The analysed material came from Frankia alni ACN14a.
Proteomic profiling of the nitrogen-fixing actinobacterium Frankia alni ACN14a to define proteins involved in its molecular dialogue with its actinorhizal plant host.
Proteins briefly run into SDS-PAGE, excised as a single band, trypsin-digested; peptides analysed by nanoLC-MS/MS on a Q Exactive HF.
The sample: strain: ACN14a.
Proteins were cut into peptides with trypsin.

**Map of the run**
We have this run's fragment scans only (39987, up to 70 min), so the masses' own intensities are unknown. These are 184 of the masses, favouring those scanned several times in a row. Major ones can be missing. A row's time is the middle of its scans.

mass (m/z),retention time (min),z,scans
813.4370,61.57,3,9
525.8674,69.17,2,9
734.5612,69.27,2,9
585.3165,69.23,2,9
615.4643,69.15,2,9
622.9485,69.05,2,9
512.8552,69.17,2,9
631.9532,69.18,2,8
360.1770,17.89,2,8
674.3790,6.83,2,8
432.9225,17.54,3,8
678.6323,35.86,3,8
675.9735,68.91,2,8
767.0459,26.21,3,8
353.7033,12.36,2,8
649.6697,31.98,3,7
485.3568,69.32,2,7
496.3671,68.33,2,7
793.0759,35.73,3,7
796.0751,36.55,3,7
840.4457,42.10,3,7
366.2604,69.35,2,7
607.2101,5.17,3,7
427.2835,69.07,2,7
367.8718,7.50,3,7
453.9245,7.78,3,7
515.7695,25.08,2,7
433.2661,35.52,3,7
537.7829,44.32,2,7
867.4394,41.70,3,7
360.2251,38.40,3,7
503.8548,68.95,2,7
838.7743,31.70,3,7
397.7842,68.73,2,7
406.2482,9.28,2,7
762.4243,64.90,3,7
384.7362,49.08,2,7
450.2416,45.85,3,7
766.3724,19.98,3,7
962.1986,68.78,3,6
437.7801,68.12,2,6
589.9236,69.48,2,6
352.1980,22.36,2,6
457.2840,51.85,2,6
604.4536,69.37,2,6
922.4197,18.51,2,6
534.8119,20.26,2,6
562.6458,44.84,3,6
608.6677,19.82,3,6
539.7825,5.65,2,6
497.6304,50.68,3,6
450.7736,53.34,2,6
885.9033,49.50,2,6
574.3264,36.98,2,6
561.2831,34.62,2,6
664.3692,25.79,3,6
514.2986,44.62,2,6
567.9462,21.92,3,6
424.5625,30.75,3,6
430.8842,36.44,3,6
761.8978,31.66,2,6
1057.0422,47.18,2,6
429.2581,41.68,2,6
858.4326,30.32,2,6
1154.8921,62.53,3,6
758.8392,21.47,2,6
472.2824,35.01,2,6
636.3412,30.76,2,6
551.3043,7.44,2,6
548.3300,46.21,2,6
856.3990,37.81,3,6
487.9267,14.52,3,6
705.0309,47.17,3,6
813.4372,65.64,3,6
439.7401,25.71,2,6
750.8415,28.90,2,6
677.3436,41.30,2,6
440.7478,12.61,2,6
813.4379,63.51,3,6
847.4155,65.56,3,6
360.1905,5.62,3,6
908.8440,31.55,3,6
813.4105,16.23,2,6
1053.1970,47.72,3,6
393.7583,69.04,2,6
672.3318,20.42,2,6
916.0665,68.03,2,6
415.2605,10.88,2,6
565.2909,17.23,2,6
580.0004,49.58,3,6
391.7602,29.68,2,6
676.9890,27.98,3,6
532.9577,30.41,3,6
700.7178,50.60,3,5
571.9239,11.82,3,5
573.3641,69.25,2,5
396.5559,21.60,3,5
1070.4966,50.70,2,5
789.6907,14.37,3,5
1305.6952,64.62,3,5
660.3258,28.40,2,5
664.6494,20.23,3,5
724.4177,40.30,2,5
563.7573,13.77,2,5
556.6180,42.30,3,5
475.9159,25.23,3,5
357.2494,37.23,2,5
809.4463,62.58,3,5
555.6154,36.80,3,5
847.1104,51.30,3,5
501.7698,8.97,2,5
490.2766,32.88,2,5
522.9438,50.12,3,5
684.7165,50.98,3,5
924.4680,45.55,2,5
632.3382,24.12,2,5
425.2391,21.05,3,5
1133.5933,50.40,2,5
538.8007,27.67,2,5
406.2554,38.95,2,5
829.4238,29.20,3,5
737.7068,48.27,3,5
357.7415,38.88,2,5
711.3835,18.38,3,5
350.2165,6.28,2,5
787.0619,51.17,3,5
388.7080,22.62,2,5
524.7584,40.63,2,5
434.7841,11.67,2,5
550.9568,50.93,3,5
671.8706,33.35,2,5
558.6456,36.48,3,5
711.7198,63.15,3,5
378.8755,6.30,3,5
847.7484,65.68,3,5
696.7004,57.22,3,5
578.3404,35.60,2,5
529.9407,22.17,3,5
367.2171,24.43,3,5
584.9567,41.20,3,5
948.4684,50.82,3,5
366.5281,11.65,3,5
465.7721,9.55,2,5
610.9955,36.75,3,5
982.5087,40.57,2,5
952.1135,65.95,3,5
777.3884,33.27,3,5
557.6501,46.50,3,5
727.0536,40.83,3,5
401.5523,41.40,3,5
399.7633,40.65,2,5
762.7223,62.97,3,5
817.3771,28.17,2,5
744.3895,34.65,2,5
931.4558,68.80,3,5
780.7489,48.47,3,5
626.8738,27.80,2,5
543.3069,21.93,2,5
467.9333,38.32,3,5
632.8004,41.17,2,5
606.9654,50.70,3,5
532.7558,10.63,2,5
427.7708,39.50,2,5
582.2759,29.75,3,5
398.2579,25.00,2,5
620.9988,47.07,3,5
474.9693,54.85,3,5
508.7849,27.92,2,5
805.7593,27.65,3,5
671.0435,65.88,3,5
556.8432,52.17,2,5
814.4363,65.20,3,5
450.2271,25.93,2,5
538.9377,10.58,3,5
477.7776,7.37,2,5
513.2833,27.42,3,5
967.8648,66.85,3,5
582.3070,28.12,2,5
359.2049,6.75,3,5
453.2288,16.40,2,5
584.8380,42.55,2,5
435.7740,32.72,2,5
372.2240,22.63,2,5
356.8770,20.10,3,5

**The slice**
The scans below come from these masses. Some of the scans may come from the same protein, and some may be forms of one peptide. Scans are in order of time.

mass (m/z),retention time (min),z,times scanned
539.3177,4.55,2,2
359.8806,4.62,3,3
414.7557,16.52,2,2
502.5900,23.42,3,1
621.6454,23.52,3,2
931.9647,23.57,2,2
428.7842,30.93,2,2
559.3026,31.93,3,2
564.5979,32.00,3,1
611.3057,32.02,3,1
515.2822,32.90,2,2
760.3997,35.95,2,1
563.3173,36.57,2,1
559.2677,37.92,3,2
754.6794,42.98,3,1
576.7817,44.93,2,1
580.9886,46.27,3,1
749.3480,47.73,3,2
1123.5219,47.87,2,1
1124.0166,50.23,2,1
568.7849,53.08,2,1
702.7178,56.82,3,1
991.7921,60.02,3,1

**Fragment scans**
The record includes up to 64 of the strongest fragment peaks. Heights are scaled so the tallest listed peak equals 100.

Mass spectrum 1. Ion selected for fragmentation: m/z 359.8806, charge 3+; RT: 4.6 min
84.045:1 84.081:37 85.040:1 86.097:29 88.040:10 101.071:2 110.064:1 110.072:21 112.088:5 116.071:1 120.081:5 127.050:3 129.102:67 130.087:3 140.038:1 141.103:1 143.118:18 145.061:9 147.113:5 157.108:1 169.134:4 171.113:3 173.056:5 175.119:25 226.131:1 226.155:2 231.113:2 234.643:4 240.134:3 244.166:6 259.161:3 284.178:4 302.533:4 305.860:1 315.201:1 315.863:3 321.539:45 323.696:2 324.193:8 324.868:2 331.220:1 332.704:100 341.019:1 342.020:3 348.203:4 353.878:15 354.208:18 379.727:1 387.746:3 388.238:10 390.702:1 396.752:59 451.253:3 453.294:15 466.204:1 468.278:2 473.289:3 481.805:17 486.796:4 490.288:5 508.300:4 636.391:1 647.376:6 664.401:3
Peak labels:
84.081 K-17 immonium
86.097 L/I immonium
88.040 a1
110.072 H immonium
112.088 R-17 immonium
143.118 int GL-28
145.061 a2
157.108 y1-18
171.113 int GL
173.056 b2
175.119 y1
226.131 y3-17^2
226.155 int KP
234.643 y3^2
284.178 y4^2
302.533 y7^3
321.539 y8^3
324.193 y5-17^2
331.220 y2
332.704 y5^2
353.878 prec-18^3
354.208 prec-17^3
388.238 y6-17^2
396.752 y6^2
451.253 y3-17
453.294 y7^2
468.278 y3
473.289 y8-17^2
481.805 y8^2
490.288 int PVHR
647.376 y5-17
664.401 y5
First choice: DGLKPVHRR, almost certain
Protein: DNA gyrase subunit A (gyrA, Q0RUP1)

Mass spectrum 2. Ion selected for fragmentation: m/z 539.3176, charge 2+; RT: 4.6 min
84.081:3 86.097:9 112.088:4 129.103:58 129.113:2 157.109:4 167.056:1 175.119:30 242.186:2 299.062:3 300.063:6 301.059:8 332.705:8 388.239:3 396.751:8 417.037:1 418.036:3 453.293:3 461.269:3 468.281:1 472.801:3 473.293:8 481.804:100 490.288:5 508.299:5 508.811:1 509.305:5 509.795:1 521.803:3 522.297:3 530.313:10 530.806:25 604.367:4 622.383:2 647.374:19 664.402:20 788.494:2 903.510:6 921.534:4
Same neutral mass as scan 1, in a different charge state and at about the same time. The peaks in common include that scan's y1, y3, y5, y5^2, y6^2, y7^2 and y8^2.
Peak labels:
84.081 K-17 immonium
86.097 L/I immonium
112.088 R-17 immonium
129.113 R immonium
157.109 y1-18
175.119 y1
242.186 int LK
332.705 y5^2
388.239 y6-17^2
396.751 y6^2
453.293 y7^2
468.281 y3
473.293 y8-17^2
481.804 y8^2
490.288 int PVHR
530.313 prec-18^2
530.806 prec-17^2
647.374 y5-17
664.402 y5
903.510 b8
First choice: DGLKPVHRR, almost certain
Protein: DNA gyrase subunit A (gyrA, Q0RUP1)

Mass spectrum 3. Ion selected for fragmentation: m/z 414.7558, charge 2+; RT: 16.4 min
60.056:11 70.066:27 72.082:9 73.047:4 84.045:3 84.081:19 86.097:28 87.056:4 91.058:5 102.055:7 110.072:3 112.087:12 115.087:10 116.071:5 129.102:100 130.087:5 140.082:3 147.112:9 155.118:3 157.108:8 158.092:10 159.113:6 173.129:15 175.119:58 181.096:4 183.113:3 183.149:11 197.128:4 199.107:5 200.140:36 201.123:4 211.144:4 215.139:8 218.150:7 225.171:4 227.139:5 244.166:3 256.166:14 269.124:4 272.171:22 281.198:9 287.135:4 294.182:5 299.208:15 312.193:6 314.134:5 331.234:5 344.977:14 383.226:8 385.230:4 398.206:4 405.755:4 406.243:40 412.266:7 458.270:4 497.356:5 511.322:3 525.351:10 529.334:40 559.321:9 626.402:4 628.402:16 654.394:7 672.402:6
Peak labels:
84.045 E-18 immonium
86.097 L/I immonium
102.055 E immonium
112.087 R-17 immonium
157.108 y1-18
158.092 y1-17
175.119 y1
256.166 int LAA
287.135 y2-17
405.755 prec-18^2
406.243 prec-17^2
412.266 b4
497.356 a5
525.351 b5
559.321 y5
626.402 a6
654.394 b6
672.402 y6
First choice: RLAALER, almost certain
Protein: DNA gyrase subunit A (gyrA, Q0RUP1)

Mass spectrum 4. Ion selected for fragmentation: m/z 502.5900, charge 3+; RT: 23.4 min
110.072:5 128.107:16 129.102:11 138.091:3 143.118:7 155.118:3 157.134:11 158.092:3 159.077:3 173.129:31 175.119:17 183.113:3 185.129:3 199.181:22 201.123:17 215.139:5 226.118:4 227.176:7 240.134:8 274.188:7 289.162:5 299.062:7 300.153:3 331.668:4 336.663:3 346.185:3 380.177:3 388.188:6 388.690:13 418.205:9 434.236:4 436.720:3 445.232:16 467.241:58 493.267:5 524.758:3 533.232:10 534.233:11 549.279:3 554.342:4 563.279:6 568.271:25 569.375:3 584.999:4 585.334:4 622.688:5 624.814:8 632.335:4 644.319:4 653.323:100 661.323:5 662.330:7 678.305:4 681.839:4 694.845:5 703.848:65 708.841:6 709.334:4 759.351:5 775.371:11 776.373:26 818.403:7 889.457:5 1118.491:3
Peak labels:
158.092 y1-17
159.077 int TG
173.129 a2
175.119 y1
183.113 b2-18
201.123 b2
240.134 b3-18
434.236 y4
467.241 y8^2
524.758 y9^2
563.279 y5
568.271 y10^2
624.814 y11^2
644.319 y12-18^2
653.323 y12^2
678.305 y6
694.845 y13-18^2
703.848 y13^2
First choice: VTGISDVRDETSAR, almost certain
Protein: DNA gyrase subunit A (gyrA, Q0RUP1)

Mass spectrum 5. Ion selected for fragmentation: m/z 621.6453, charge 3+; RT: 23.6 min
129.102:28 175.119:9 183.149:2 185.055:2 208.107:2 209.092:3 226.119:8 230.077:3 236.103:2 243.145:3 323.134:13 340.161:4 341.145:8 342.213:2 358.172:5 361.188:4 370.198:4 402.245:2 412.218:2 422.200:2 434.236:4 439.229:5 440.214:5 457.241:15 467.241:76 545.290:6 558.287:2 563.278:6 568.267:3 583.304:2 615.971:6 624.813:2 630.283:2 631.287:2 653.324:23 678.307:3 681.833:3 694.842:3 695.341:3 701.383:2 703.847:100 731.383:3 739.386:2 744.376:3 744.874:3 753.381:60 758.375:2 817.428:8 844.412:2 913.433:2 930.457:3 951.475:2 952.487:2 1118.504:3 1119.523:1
Against scan 4, this peptide measures about 357.17 Da heavier. Shared peaks include scan 4's y4, y5, y6, y8^2, y10^2, y11^2, y12^2 and y13^2. Shifted by that mass: that scan's b2 to 558.287 (b5 here).
Peak labels:
175.119 y1
230.077 b2
243.145 int NK
340.161 b3-18
341.145 b3-17
342.213 int NKV
358.172 b3
434.236 y4
439.229 b4-18
440.214 b4-17
457.241 b4
467.241 y8^2
545.290 y15^3
558.287 b5
563.278 y5
568.267 y10^2
583.304 y16^3
615.971 prec-17^3
624.813 y11^2
653.324 y12^2
678.307 y6
694.842 y13-18^2
695.341 y13-17^2
703.847 y13^2
744.376 y14-18^2
744.874 y14-17^2
753.381 y14^2
817.428 y15^2
913.433 b9-17
930.457 b9
1118.504 y10-17
First choice: DNKVTGISDVRDETSAR, almost certain
Protein: DNA gyrase subunit A (gyrA, Q0RUP1)

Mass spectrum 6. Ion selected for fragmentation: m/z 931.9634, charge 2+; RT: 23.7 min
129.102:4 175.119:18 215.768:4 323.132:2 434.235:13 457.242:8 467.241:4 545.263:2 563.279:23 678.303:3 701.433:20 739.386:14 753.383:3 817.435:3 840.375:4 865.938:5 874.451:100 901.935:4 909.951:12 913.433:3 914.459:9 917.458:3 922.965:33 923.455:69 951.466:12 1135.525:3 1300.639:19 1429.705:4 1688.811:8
Same neutral mass as scan 5, in a different charge state and at about the same time. The peaks in common include that scan's b4, y1, y4, y5, y6, y8^2, y14^2 and y15^2.
Peak labels:
175.119 y1
434.235 y4
457.242 b4
467.241 y8^2
545.263 y5-18
563.279 y5
678.303 y6
753.383 y14^2
817.435 y15^2
865.938 y16-17^2
874.451 y16^2
913.433 b9-17
922.965 prec-18^2
923.455 prec-17^2
1135.525 y10
1300.639 b12
1429.705 b13
1688.811 b16
First choice: DNKVTGISDVRDETSAR, almost certain
Protein: DNA gyrase subunit A (gyrA, Q0RUP1)

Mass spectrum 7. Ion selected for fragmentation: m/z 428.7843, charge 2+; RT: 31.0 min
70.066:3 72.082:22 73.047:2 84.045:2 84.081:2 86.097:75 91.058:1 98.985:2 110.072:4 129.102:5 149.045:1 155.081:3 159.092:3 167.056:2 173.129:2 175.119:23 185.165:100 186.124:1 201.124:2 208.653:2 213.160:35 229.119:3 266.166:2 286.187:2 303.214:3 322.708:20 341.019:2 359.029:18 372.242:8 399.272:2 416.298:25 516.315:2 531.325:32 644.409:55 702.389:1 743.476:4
Peak labels:
72.082 V immonium
84.081 K-17 immonium
86.097 L/I immonium
175.119 y1
185.165 a2
201.124 int ID-28
213.160 b2
229.119 int ID
266.166 y4^2
286.187 y2-17
303.214 y2
322.708 y5^2
372.242 y6^2
399.272 y3-17
416.298 y3
531.325 y4
644.409 y5
743.476 y6
First choice: LVIDLKR, almost certain
Protein: DNA gyrase subunit A (gyrA, Q0RUP1)

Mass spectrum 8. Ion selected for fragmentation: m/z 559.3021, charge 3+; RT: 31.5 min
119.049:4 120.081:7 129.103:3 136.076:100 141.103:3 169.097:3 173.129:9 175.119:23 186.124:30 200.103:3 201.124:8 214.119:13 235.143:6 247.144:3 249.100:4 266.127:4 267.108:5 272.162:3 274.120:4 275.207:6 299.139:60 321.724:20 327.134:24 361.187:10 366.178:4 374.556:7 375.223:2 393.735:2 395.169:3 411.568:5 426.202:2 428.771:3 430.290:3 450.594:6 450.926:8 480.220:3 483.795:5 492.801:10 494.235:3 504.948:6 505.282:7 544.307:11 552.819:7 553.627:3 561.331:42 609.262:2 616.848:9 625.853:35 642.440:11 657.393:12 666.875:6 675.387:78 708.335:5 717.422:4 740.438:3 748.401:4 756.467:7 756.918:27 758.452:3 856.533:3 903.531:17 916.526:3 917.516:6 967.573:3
Peak labels:
136.076 Y immonium
175.119 y1
249.100 int EH-18
266.127 int HQ
267.108 int EH
299.139 a2
321.724 y5^2
327.134 b2
366.178 int VEH
395.169 int EHQ
426.202 b3
428.771 y7^2
430.290 y3
450.594 y11^3
450.926 y11^3+i
480.220 int HQVD
483.795 y8-18^2
492.801 y8^2
494.235 int VEHQ
504.948 y12^3
505.282 y12^3+i
552.819 y9-17^2
553.627 prec-17^3
561.331 y9^2
616.848 y10-18^2
625.853 y10^2
642.440 y5
666.875 y11-17^2
675.387 y11^2
740.438 y6-17
748.401 y12-17^2
756.918 y12^2
856.533 y7
967.573 y8-17
First choice: YYVEHQVDVIVRR, almost certain
Protein: DNA gyrase subunit A (gyrA, Q0RUP1)
Probably co-isolated: NVFVIGPDKK [z=2] - b2 214.119, y2 275.207, b3 361.187, y5 544.307, y6 657.393, y7 756.467, y8 903.531

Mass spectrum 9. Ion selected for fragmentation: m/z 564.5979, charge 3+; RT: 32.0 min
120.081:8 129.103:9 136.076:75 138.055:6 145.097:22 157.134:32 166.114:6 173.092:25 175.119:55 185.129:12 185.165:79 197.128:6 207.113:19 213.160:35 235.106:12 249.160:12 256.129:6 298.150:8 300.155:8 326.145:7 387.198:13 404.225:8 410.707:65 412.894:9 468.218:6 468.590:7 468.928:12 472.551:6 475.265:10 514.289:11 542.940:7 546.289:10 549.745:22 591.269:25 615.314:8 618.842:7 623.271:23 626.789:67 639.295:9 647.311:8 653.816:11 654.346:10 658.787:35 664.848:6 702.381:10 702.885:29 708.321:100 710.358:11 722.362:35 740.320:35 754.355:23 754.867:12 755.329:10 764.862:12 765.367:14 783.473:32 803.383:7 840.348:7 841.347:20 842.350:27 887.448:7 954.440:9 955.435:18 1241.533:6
Peak labels:
136.076 Y immonium
175.119 y1
185.165 a2
213.160 b2
387.198 y3
410.707 y7^2
468.218 y8^2
591.269 y10-64^2
623.271 y10^2
626.789 y11-64^2
658.787 y11^2
708.321 y12-64^2
740.320 y12^2
803.383 y7-17
First choice: VLYAM[+15.9949]YDGGYRPDR, almost certain
Protein: DNA gyrase subunit A (gyrA, Q0RUP1)

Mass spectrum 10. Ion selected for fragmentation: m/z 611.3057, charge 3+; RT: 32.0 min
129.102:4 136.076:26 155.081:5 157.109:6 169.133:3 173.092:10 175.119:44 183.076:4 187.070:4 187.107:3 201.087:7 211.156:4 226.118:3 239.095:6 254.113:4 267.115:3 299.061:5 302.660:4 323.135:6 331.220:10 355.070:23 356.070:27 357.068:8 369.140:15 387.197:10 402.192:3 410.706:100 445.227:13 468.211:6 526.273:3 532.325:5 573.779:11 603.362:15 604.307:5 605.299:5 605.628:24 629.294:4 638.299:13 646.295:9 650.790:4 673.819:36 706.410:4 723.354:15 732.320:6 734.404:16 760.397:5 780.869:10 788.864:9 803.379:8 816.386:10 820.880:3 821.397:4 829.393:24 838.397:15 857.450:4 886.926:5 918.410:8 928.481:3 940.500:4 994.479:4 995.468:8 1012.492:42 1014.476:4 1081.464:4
Compared with scan 9, the neutral mass is about 140.12 Da heavier. Recurring here: scan 9's y1, y3 and y7^2.
Peak labels:
136.076 Y immonium
157.109 y1-18
175.119 y1
387.197 y3
402.192 y7-17^2
410.706 y7^2
526.273 y4-17
532.325 b4
603.362 b5
605.299 prec-18^3
605.628 prec-17^3
650.790 y11^2
706.410 a6
723.354 b12^2
732.320 y12^2
734.404 b6
788.864 y13^2
803.379 y7-17
820.880 b14-17^2
829.393 b14^2
838.397 y14^2
918.410 y8-17
994.479 b8-18
995.468 b8-17
1012.492 b8
1081.464 y9-17
First choice: RVLYAMYDGGYRPDR, highly likely
Protein: DNA gyrase subunit A (gyrA, Q0RUP1)

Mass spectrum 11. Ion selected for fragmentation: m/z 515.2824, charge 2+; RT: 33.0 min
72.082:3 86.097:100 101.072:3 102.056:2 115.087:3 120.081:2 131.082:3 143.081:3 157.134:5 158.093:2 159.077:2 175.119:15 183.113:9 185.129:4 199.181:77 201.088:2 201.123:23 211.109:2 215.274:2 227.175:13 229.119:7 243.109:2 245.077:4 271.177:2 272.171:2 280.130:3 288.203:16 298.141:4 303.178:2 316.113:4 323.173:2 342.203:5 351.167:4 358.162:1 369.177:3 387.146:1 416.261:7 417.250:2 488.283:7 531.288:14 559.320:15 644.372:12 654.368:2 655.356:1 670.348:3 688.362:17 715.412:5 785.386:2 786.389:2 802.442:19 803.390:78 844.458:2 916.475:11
Peak labels:
86.097 L/I immonium
102.056 E immonium
115.087 int AA-28
143.081 int AA
158.093 y1-17
175.119 y1
199.181 a2
201.088 int EA
201.123 int ID-28
227.175 b2
229.119 int ID
245.077 int DE
271.177 y2-17
288.203 y2
316.113 int DEA
342.203 b3
358.162 int IDE
417.250 y3
488.283 y4
559.320 y5
670.348 y6-18
688.362 y6
785.386 y7-18
803.390 y7
916.475 y8
First choice: IIDEAAELR, almost certain
Protein: DNA gyrase subunit A (gyrA, Q0RUP1)

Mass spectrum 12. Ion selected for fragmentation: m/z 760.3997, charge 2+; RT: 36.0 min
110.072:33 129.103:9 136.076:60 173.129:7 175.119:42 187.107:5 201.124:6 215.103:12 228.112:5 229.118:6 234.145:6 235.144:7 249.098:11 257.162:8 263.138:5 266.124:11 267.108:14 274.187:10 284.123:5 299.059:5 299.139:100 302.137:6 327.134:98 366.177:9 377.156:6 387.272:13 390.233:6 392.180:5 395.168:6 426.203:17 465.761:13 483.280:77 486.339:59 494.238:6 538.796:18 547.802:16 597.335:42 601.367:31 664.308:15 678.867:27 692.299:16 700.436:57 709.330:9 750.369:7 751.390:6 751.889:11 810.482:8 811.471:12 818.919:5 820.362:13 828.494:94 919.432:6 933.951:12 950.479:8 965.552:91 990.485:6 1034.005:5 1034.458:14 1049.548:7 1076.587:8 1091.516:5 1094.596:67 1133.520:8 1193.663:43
Compared with scan 8, this peptide measures about 156.10 Da lighter. Shared peaks include that scan's b2, b3 and y1. Shifted by that mass, divided by the ion's charge: that scan's y3 to 274.187 (y2 here), y5 to 486.339 (y4 here), y7 to 700.436 (y6 here), y9^2 to 483.280 (y8^2 here), y10^2 to 547.802 (y9^2 here).
Peak labels:
110.072 H immonium
136.076 Y immonium
175.119 y1
201.124 int VE-28
229.118 int VE
235.144 int YV-28
249.098 int EH-18
257.162 y2-17
263.138 int YV
266.124 int HQ
267.108 int EH
274.187 y2
299.139 a2
327.134 b2
366.177 int VEH
377.156 int EHQ-18
387.272 y3
392.180 int YVE
395.168 int EHQ
426.203 b3
483.280 y8^2
486.339 y4
494.238 int VEHQ
538.796 y9-18^2
547.802 y9^2
597.335 y10^2
601.367 y5
664.308 a5
678.867 y11^2
692.299 b5
700.436 y6
751.390 prec-18^2
751.889 prec-17^2
810.482 y7-18
811.471 y7-17
820.362 b6
828.494 y7
919.432 b7
965.552 y8
1034.458 b8
1076.587 y9-18
1094.596 y9
1133.520 b9
1193.663 y10
First choice: YYVEHQVDVIVR, almost certain
Protein: DNA gyrase subunit A (gyrA, Q0RUP1)
Probably co-isolated: VDSIDDSGDTVKVTVTGSDGVSK [z=3] - b2 215.103, y2 234.145, b3 302.137, y4 390.233, y10 950.479, y11 1049.548

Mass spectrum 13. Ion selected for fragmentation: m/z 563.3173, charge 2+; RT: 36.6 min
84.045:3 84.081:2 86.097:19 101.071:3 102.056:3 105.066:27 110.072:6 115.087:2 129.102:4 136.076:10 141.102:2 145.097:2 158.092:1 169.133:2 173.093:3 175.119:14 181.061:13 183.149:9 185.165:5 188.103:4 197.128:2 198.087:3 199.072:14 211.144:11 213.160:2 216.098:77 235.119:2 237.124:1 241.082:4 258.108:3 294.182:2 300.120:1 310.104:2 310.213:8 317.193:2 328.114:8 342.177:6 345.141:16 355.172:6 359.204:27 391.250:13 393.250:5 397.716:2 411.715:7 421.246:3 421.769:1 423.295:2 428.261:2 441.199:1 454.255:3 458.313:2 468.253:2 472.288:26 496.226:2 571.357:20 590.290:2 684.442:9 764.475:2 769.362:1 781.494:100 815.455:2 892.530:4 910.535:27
Peak labels:
84.045 E-18 immonium
86.097 L/I immonium
101.071 Q immonium
102.056 E immonium
158.092 y1-17
175.119 y1
183.149 int PL-28
185.165 int LV-28
188.103 a2
198.087 b2-18
199.072 b2-17
211.144 int PL
213.160 int LV
216.098 b2
258.108 int QE
310.213 int PLV
328.114 b3-17
342.177 y3-17
345.141 b3
359.204 y3
391.250 y7^2
423.295 int PLVL
472.288 y4
571.357 y5
684.442 y6
781.494 y7
892.530 y8-18
910.535 y8
First choice: SQEPLVLPSR, almost certain
Protein: DNA gyrase subunit A (gyrA, Q0RUP1)

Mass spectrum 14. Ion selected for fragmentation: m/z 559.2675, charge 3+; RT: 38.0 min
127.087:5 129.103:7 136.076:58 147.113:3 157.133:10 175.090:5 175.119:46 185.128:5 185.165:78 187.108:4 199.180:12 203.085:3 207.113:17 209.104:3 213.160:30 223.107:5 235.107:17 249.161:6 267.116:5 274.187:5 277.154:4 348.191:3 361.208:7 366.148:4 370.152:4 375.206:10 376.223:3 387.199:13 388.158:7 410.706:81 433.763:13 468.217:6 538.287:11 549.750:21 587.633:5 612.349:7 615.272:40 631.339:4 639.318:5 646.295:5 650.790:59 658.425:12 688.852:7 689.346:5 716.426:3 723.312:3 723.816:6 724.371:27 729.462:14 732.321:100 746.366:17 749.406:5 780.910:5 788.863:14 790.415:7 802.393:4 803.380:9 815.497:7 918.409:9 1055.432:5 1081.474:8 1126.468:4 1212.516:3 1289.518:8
Relative to scan 9, this peptide measures about 15.99 Da lighter. The peaks in common include that scan's b2, y1, y3, y7^2 and y8^2. Shifted by that mass, divided by the ion's charge: that scan's y10^2 to 615.272, y11^2 to 650.790, y12^2 to 732.321.
Peak labels:
136.076 Y immonium
175.090 int AM-28
175.119 y1
185.165 a2
203.085 int AM
207.113 int YA-28
213.160 b2
235.107 int YA
249.161 int LY-28
277.154 int LY
348.191 int LYA
366.148 int YAM
376.223 b3
387.199 y3
410.706 y7^2
468.217 y8^2
549.750 y9^2
615.272 y10^2
650.790 y11^2
723.312 y12-18^2
723.816 y12-18^2+i
732.321 y12^2
788.863 y13^2
802.393 y7-18
803.380 y7-17
918.409 y8-17
1081.474 y9-17
1212.516 y10-17
First choice: VLYAMYDGGYRPDR, almost certain
Protein: DNA gyrase subunit A (gyrA, Q0RUP1)

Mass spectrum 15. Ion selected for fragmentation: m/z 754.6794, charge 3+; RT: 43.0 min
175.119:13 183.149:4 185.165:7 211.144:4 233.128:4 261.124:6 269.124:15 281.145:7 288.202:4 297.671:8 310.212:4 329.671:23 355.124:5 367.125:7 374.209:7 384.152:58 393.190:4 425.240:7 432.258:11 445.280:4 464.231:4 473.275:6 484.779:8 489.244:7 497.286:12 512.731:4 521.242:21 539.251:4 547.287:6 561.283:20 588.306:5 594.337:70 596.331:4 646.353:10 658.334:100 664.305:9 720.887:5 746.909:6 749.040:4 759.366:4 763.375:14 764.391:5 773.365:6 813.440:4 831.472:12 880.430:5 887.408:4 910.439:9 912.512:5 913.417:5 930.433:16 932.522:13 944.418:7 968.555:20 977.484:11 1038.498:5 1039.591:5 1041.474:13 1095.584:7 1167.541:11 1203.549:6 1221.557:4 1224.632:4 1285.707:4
Peak labels:
175.119 y1
183.149 int PL-28
211.144 int PL
233.128 a2
261.124 b2
269.124 int PGN
281.145 y5^2
297.671 y6-64^2
310.212 int PLV
329.671 y6^2
374.209 b3
384.152 int PGND
393.190 y3
425.240 int PLVD
445.280 a4
464.231 y4
473.275 b4
489.244 y10-64^2
497.286 y5-64
512.731 y10-17^2
521.242 y10^2
561.283 y5
588.306 b5
594.337 y6-64
658.334 y6
759.366 b7
773.365 y7
880.430 y9-64
887.408 y8
913.417 b9-17
930.433 b9
944.418 y9
977.484 y10-64
1041.474 y10
1167.541 y12-18
1203.549 b12-18
1221.557 b12
First choice: YPLVDGNGNFGSPGNDPPAAM[+15.9949]R, almost certain
Protein: DNA gyrase subunit A (gyrA, Q0RUP1)

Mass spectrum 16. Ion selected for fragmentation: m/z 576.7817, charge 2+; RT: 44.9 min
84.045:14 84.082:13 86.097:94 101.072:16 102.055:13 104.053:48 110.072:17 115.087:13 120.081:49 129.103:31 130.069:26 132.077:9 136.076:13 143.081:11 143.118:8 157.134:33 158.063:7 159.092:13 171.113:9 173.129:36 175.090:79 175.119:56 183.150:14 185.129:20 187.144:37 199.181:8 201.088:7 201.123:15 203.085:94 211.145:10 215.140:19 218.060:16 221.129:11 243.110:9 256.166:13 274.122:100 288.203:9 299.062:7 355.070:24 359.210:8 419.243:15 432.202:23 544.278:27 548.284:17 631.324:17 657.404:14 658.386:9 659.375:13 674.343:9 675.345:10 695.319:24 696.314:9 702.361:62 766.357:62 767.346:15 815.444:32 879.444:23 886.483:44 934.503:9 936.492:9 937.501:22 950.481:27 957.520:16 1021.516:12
Peak labels:
84.045 E-18 immonium
86.097 L/I immonium
102.055 E immonium
104.053 M immonium
115.087 int AA-28
143.081 int AA
157.134 int AL-28
175.090 a2
175.119 y1
185.129 int AL
203.085 b2
256.166 int AAL
274.122 b3
288.203 y2
419.243 y3
548.284 y4
631.324 y5-64
695.319 y5
702.361 y6-64
766.357 y6
815.444 y7-64
879.444 y7
886.483 y8-64
950.481 y8
957.520 y9-64
1021.516 y9
First choice: MAALAM[+15.9949]EMLR, almost certain
Protein: DNA gyrase subunit A (gyrA, Q0RUP1)

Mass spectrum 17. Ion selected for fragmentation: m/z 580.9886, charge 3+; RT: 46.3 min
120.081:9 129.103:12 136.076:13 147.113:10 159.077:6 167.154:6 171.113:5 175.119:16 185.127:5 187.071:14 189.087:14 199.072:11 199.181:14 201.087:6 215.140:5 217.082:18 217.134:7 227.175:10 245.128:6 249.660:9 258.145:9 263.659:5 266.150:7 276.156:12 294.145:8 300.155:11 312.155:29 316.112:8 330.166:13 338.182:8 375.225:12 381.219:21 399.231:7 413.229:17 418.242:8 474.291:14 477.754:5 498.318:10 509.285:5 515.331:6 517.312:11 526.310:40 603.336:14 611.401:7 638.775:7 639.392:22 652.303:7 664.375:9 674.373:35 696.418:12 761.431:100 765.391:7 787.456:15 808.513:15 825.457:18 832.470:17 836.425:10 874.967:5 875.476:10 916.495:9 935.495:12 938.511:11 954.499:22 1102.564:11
Peak labels:
129.103 y1-18
147.113 y1
258.145 y2-18
263.659 b4^2
276.156 y2
300.155 int IGE
316.112 int GEE
375.225 y3
413.229 b3
474.291 y4
477.754 b8^2
498.318 a4
509.285 b4-17
526.310 b4
603.336 y5
611.401 a5
639.392 b5
674.373 y6
696.418 b6
787.456 y7
825.457 b7
916.495 y8
954.499 b8
1102.564 y10
First choice: QRQIIGEELAEVVEK, almost certain
Protein: DNA gyrase subunit A (gyrA, Q0RUP1)

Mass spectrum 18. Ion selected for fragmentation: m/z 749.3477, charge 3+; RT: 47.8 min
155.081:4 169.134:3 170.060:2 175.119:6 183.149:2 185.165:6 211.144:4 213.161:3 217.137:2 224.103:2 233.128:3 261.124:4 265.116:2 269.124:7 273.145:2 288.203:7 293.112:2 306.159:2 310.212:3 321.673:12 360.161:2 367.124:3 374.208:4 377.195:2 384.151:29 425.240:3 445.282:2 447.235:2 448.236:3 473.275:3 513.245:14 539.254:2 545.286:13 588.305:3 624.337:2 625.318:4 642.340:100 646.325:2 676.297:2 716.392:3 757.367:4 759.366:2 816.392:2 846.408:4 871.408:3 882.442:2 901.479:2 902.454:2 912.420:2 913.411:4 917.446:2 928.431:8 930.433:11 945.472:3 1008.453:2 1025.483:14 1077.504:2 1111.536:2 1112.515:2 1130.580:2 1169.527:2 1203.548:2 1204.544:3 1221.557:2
Against scan 15, this peptide measures about 16.00 Da lighter. Shared peaks include scan 15's b2, b3, b4, b5, b7, b9, b12 and y1. Shifted by that mass, divided by the ion's charge: that scan's y3 to 377.195, y4 to 448.236, y5 to 545.286, y5^2 to 273.145, y6 to 642.340.
Peak labels:
155.081 int PG
175.119 y1
183.149 int PL-28
185.165 int LV-28
211.144 int PL
213.161 int LV
233.128 a2
261.124 b2
269.124 int PGN
273.145 y5^2
306.159 y2
310.212 int PLV
321.673 y6^2
374.208 b3
377.195 y3
384.151 int PGND
425.240 int PLVD
445.282 a4
448.236 y4
473.275 b4
513.245 y10^2
545.286 y5
588.305 b5
625.318 y6-17
642.340 y6
757.367 y7
759.366 b7
816.392 b8
871.408 y8
912.420 b9-18
913.411 b9-17
928.431 y9
930.433 b9
1008.453 y10-17
1025.483 y10
1077.504 b10
1112.515 y11
1169.527 y12
1203.548 b12-18
1204.544 b12-18+i
1221.557 b12
First choice: YPLVDGNGNFGSPGNDPPAAMR, almost certain
Protein: DNA gyrase subunit A (gyrA, Q0RUP1)

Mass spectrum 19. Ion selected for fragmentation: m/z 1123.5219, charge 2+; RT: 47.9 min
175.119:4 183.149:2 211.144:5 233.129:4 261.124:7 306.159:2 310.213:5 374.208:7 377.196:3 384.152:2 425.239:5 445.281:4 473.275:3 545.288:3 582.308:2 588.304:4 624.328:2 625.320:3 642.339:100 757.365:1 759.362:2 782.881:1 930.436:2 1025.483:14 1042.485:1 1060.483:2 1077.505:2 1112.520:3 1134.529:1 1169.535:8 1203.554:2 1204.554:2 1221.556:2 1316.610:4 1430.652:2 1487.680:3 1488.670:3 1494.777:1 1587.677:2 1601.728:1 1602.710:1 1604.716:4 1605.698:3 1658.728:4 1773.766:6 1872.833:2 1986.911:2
Same neutral mass as scan 18, at another charge and at about the same time. Recurring here: that scan's y2, y3, y5, y6, y7, y10, y11 and y12.
Peak labels:
175.119 y1
183.149 int PL-28
211.144 int PL
233.129 a2
261.124 b2
306.159 y2
310.213 int PLV
374.208 b3
377.196 y3
384.152 int PGND
425.239 int PLVD
445.281 a4
473.275 b4
545.288 y5
588.304 b5
625.320 y6-17
642.339 y6
757.365 y7
759.362 b7
930.436 b9
1025.483 y10
1060.483 b10-17
1077.505 b10
1112.520 y11
1134.529 b11
1169.535 y12
1203.554 b12-18
1204.554 b12-18+i
1221.556 b12
1316.610 y13
1430.652 y14
1487.680 y15
1587.677 b16-17
1601.728 y16
1604.716 b16
1658.728 y17
1773.766 y18
1872.833 y19
First choice: YPLVDGNGNFGSPGNDPPAAMR, almost certain
Protein: DNA gyrase subunit A (gyrA, Q0RUP1)

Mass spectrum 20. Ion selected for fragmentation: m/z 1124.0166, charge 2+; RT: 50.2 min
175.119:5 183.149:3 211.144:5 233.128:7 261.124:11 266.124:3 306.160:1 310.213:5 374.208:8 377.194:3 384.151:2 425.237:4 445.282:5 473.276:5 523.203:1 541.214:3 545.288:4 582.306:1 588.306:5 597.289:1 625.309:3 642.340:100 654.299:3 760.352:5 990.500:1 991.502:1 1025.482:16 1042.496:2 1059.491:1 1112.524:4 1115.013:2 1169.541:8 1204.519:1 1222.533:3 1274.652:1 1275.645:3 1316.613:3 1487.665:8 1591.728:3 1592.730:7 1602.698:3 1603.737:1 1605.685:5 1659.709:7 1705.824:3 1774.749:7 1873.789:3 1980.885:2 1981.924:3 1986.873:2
Compared with scan 19, the neutral mass is about 0.99 Da heavier. Recurring here: that scan's y3, y5, y6, y10, y11, y12, y13 and y15. Moved by the same mass: scan 19's b7 to 760.352, b12 to 1222.533, b16 to 1605.685, y16 to 1602.698, y17 to 1659.709.
Peak labels:
175.119 y1
183.149 int PL-28
211.144 int PL
233.128 a2
261.124 b2
306.160 y2
310.213 int PLV
374.208 b3
377.194 y3
384.151 int PGND
425.237 int PLVD
445.282 a4
473.276 b4
545.288 y5
588.306 b5
597.289 int PLVDGN[+0.9840]
625.309 y6-17
642.340 y6
760.352 b7
1025.482 y10
1042.496 y21^2
1112.524 y11
1115.013 prec-18^2
1169.541 y12
1204.519 b12-18
1222.533 b12
1316.613 y13
1487.665 y15
1602.698 y16
1605.685 b16
1659.709 y17
1774.749 y18
1873.789 y19
1986.873 y20
First choice: YPLVDGN[+0.9840]GNFGSPGNDPPAAMR, almost certain
Protein: DNA gyrase subunit A (gyrA, Q0RUP1)

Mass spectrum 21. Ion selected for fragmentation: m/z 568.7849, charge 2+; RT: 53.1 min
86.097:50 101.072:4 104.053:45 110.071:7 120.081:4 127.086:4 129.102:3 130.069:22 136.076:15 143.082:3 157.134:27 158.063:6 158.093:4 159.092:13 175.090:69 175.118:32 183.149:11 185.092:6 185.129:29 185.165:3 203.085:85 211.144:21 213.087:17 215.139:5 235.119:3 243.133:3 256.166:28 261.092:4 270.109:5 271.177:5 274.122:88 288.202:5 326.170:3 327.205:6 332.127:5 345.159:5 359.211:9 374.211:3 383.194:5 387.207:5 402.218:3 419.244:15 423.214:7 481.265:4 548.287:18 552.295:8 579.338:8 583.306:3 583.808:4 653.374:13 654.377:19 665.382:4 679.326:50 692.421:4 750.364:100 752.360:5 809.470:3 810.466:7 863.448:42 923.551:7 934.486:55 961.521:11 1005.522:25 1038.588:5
Compared with scan 16, the neutral mass is about 15.99 Da lighter. Recurring here: that scan's b2, b3, y1, y2, y3 and y4. Moved by the same mass: that scan's y5 to 679.326, y6 to 750.364, y7 to 863.448, y8 to 934.486, y9 to 1005.522.
Peak labels:
86.097 L/I immonium
104.053 M immonium
143.082 int AA
157.134 int AL-28
158.093 y1-17
175.090 a2
175.118 y1
185.129 int AL
203.085 b2
256.166 int AAL
261.092 int ME
271.177 y2-17
274.122 b3
288.202 y2
327.205 int AALA
332.127 int AME
359.211 a4
387.207 b4
402.218 y3-17
419.244 y3
548.287 y4
679.326 y5
750.364 y6
863.448 y7
934.486 y8
1005.522 y9
First choice: MAALAMEMLR, almost certain
Protein: DNA gyrase subunit A (gyrA, Q0RUP1)

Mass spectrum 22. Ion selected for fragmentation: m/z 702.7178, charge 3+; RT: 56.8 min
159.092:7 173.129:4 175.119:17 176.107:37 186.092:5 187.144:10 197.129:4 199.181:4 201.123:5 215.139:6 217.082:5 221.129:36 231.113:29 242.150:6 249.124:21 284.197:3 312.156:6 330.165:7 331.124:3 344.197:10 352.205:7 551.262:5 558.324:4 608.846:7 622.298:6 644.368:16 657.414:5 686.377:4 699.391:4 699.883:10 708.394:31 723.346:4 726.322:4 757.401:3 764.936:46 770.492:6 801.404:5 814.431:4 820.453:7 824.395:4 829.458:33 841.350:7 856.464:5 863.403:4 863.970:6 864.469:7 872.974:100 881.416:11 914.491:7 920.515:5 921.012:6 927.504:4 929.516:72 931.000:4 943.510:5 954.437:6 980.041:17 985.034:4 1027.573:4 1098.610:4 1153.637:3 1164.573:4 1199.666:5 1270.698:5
Peak labels:
173.129 int LS-28
175.119 y1
187.144 int TL-28
197.129 int TL-18
201.123 int LS
215.139 int TL
217.082 int SE
221.129 a2
231.113 b2-18
242.150 int IQ
249.124 b2
312.156 int LSE-18
330.165 int LSE
344.197 b3-18
352.205 y5^2
558.324 y9^2
608.846 y10^2
644.368 y11^2
686.377 y5-17
699.391 y12-18^2
699.883 y12-17^2
708.394 y12^2
764.936 y13^2
820.453 y14-18^2
829.458 y14^2
863.970 y15-18^2
864.469 y15-18^2+i
872.974 y15^2
914.491 y7-17
920.515 y16-18^2
921.012 y16-18^2+i
929.516 y16^2
980.041 y17^2
1027.573 y8-17
1098.610 y9-17
1199.666 y10-17
1270.698 b12-18
First choice: FTLSEIQATAILDMQLRR, almost certain
Protein: DNA gyrase subunit A (gyrA, Q0RUP1)

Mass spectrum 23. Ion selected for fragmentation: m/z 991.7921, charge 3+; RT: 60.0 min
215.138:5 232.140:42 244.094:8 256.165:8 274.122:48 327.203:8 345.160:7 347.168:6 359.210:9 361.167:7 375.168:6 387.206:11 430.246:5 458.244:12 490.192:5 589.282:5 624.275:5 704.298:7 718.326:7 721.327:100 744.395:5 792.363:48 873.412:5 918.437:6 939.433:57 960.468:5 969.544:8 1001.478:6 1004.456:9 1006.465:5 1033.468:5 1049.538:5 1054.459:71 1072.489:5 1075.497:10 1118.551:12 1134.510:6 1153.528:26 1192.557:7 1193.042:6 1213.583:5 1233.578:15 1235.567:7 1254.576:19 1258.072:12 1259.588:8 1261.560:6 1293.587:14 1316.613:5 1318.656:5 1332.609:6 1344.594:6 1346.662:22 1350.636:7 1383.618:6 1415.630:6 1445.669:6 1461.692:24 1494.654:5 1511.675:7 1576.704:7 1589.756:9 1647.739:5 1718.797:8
Peak labels:
232.140 y2
244.094 int DQ
256.165 int AAL
274.122 b3
327.203 int AALA
347.168 y3
359.210 a4
361.167 y6^2
375.168 int PNY
387.206 b4
430.246 a5
458.244 b5
490.192 int PNYD
589.282 b6
624.275 y5
704.298 y6-17
718.326 b7
721.327 y6
792.363 y7
939.433 y8
1054.459 y9
1118.551 b10
1153.528 y10
1233.578 b11
1254.576 y11
1258.072 y21^2
1293.587 y22^2
1346.662 b12
1383.618 y12
1461.692 b13
1494.654 y13-17
1511.675 y13
1589.756 b14
1718.797 b15
First choice: MAALAMEMLRDIDQETVDFAPNYDGR picked at isotope +1, almost certain
Protein: DNA gyrase subunit A (gyrA, Q0RUP1)

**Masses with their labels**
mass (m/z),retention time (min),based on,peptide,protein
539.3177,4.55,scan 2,DGLKPVHRR,gyrA
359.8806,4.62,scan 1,DGLKPVHRR,gyrA
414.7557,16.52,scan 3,RLAALER,gyrA
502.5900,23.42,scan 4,VTGISDVRDETSAR,gyrA
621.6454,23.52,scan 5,DNKVTGISDVRDETSAR,gyrA
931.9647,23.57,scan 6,DNKVTGISDVRDETSAR,gyrA
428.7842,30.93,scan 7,LVIDLKR,gyrA
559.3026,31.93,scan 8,YYVEHQVDVIVRR,gyrA
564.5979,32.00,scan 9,VLYAM[+15.9949]YDGGYRPDR,gyrA
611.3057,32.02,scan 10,RVLYAMYDGGYRPDR,gyrA
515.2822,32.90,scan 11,IIDEAAELR,gyrA
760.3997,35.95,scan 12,YYVEHQVDVIVR,gyrA
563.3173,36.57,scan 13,SQEPLVLPSR,gyrA
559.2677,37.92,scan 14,VLYAMYDGGYRPDR,gyrA
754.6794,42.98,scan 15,YPLVDGNGNFGSPGNDPPAAM[+15.9949]R,gyrA
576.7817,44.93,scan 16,MAALAM[+15.9949]EMLR,gyrA
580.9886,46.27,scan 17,QRQIIGEELAEVVEK,gyrA
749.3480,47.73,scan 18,YPLVDGNGNFGSPGNDPPAAMR,gyrA
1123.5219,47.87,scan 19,YPLVDGNGNFGSPGNDPPAAMR,gyrA
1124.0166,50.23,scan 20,YPLVDGN[+0.9840]GNFGSPGNDPPAAMR,gyrA
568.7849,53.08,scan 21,MAALAMEMLR,gyrA
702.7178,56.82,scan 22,FTLSEIQATAILDMQLRR,gyrA
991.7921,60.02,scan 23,MAALAMEMLRDIDQETVDFAPNYDGR picked at isotope +1,gyrA

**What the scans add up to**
- Scans 1, 2, 3, 4, 5, 6, 7, 8, 9, 10, 11, 12, 13, 14, 15, 16, 17, 18, 19, 20, 21, 22 and 23: 16 peptides of DNA gyrase subunit A (gyrA, Q0RUP1). These scans cover residues 44-66, 105-126, 132-167, 290-306, 311-317, 361-373, 422-445, 448-456 and 472-486 of its 834 residues.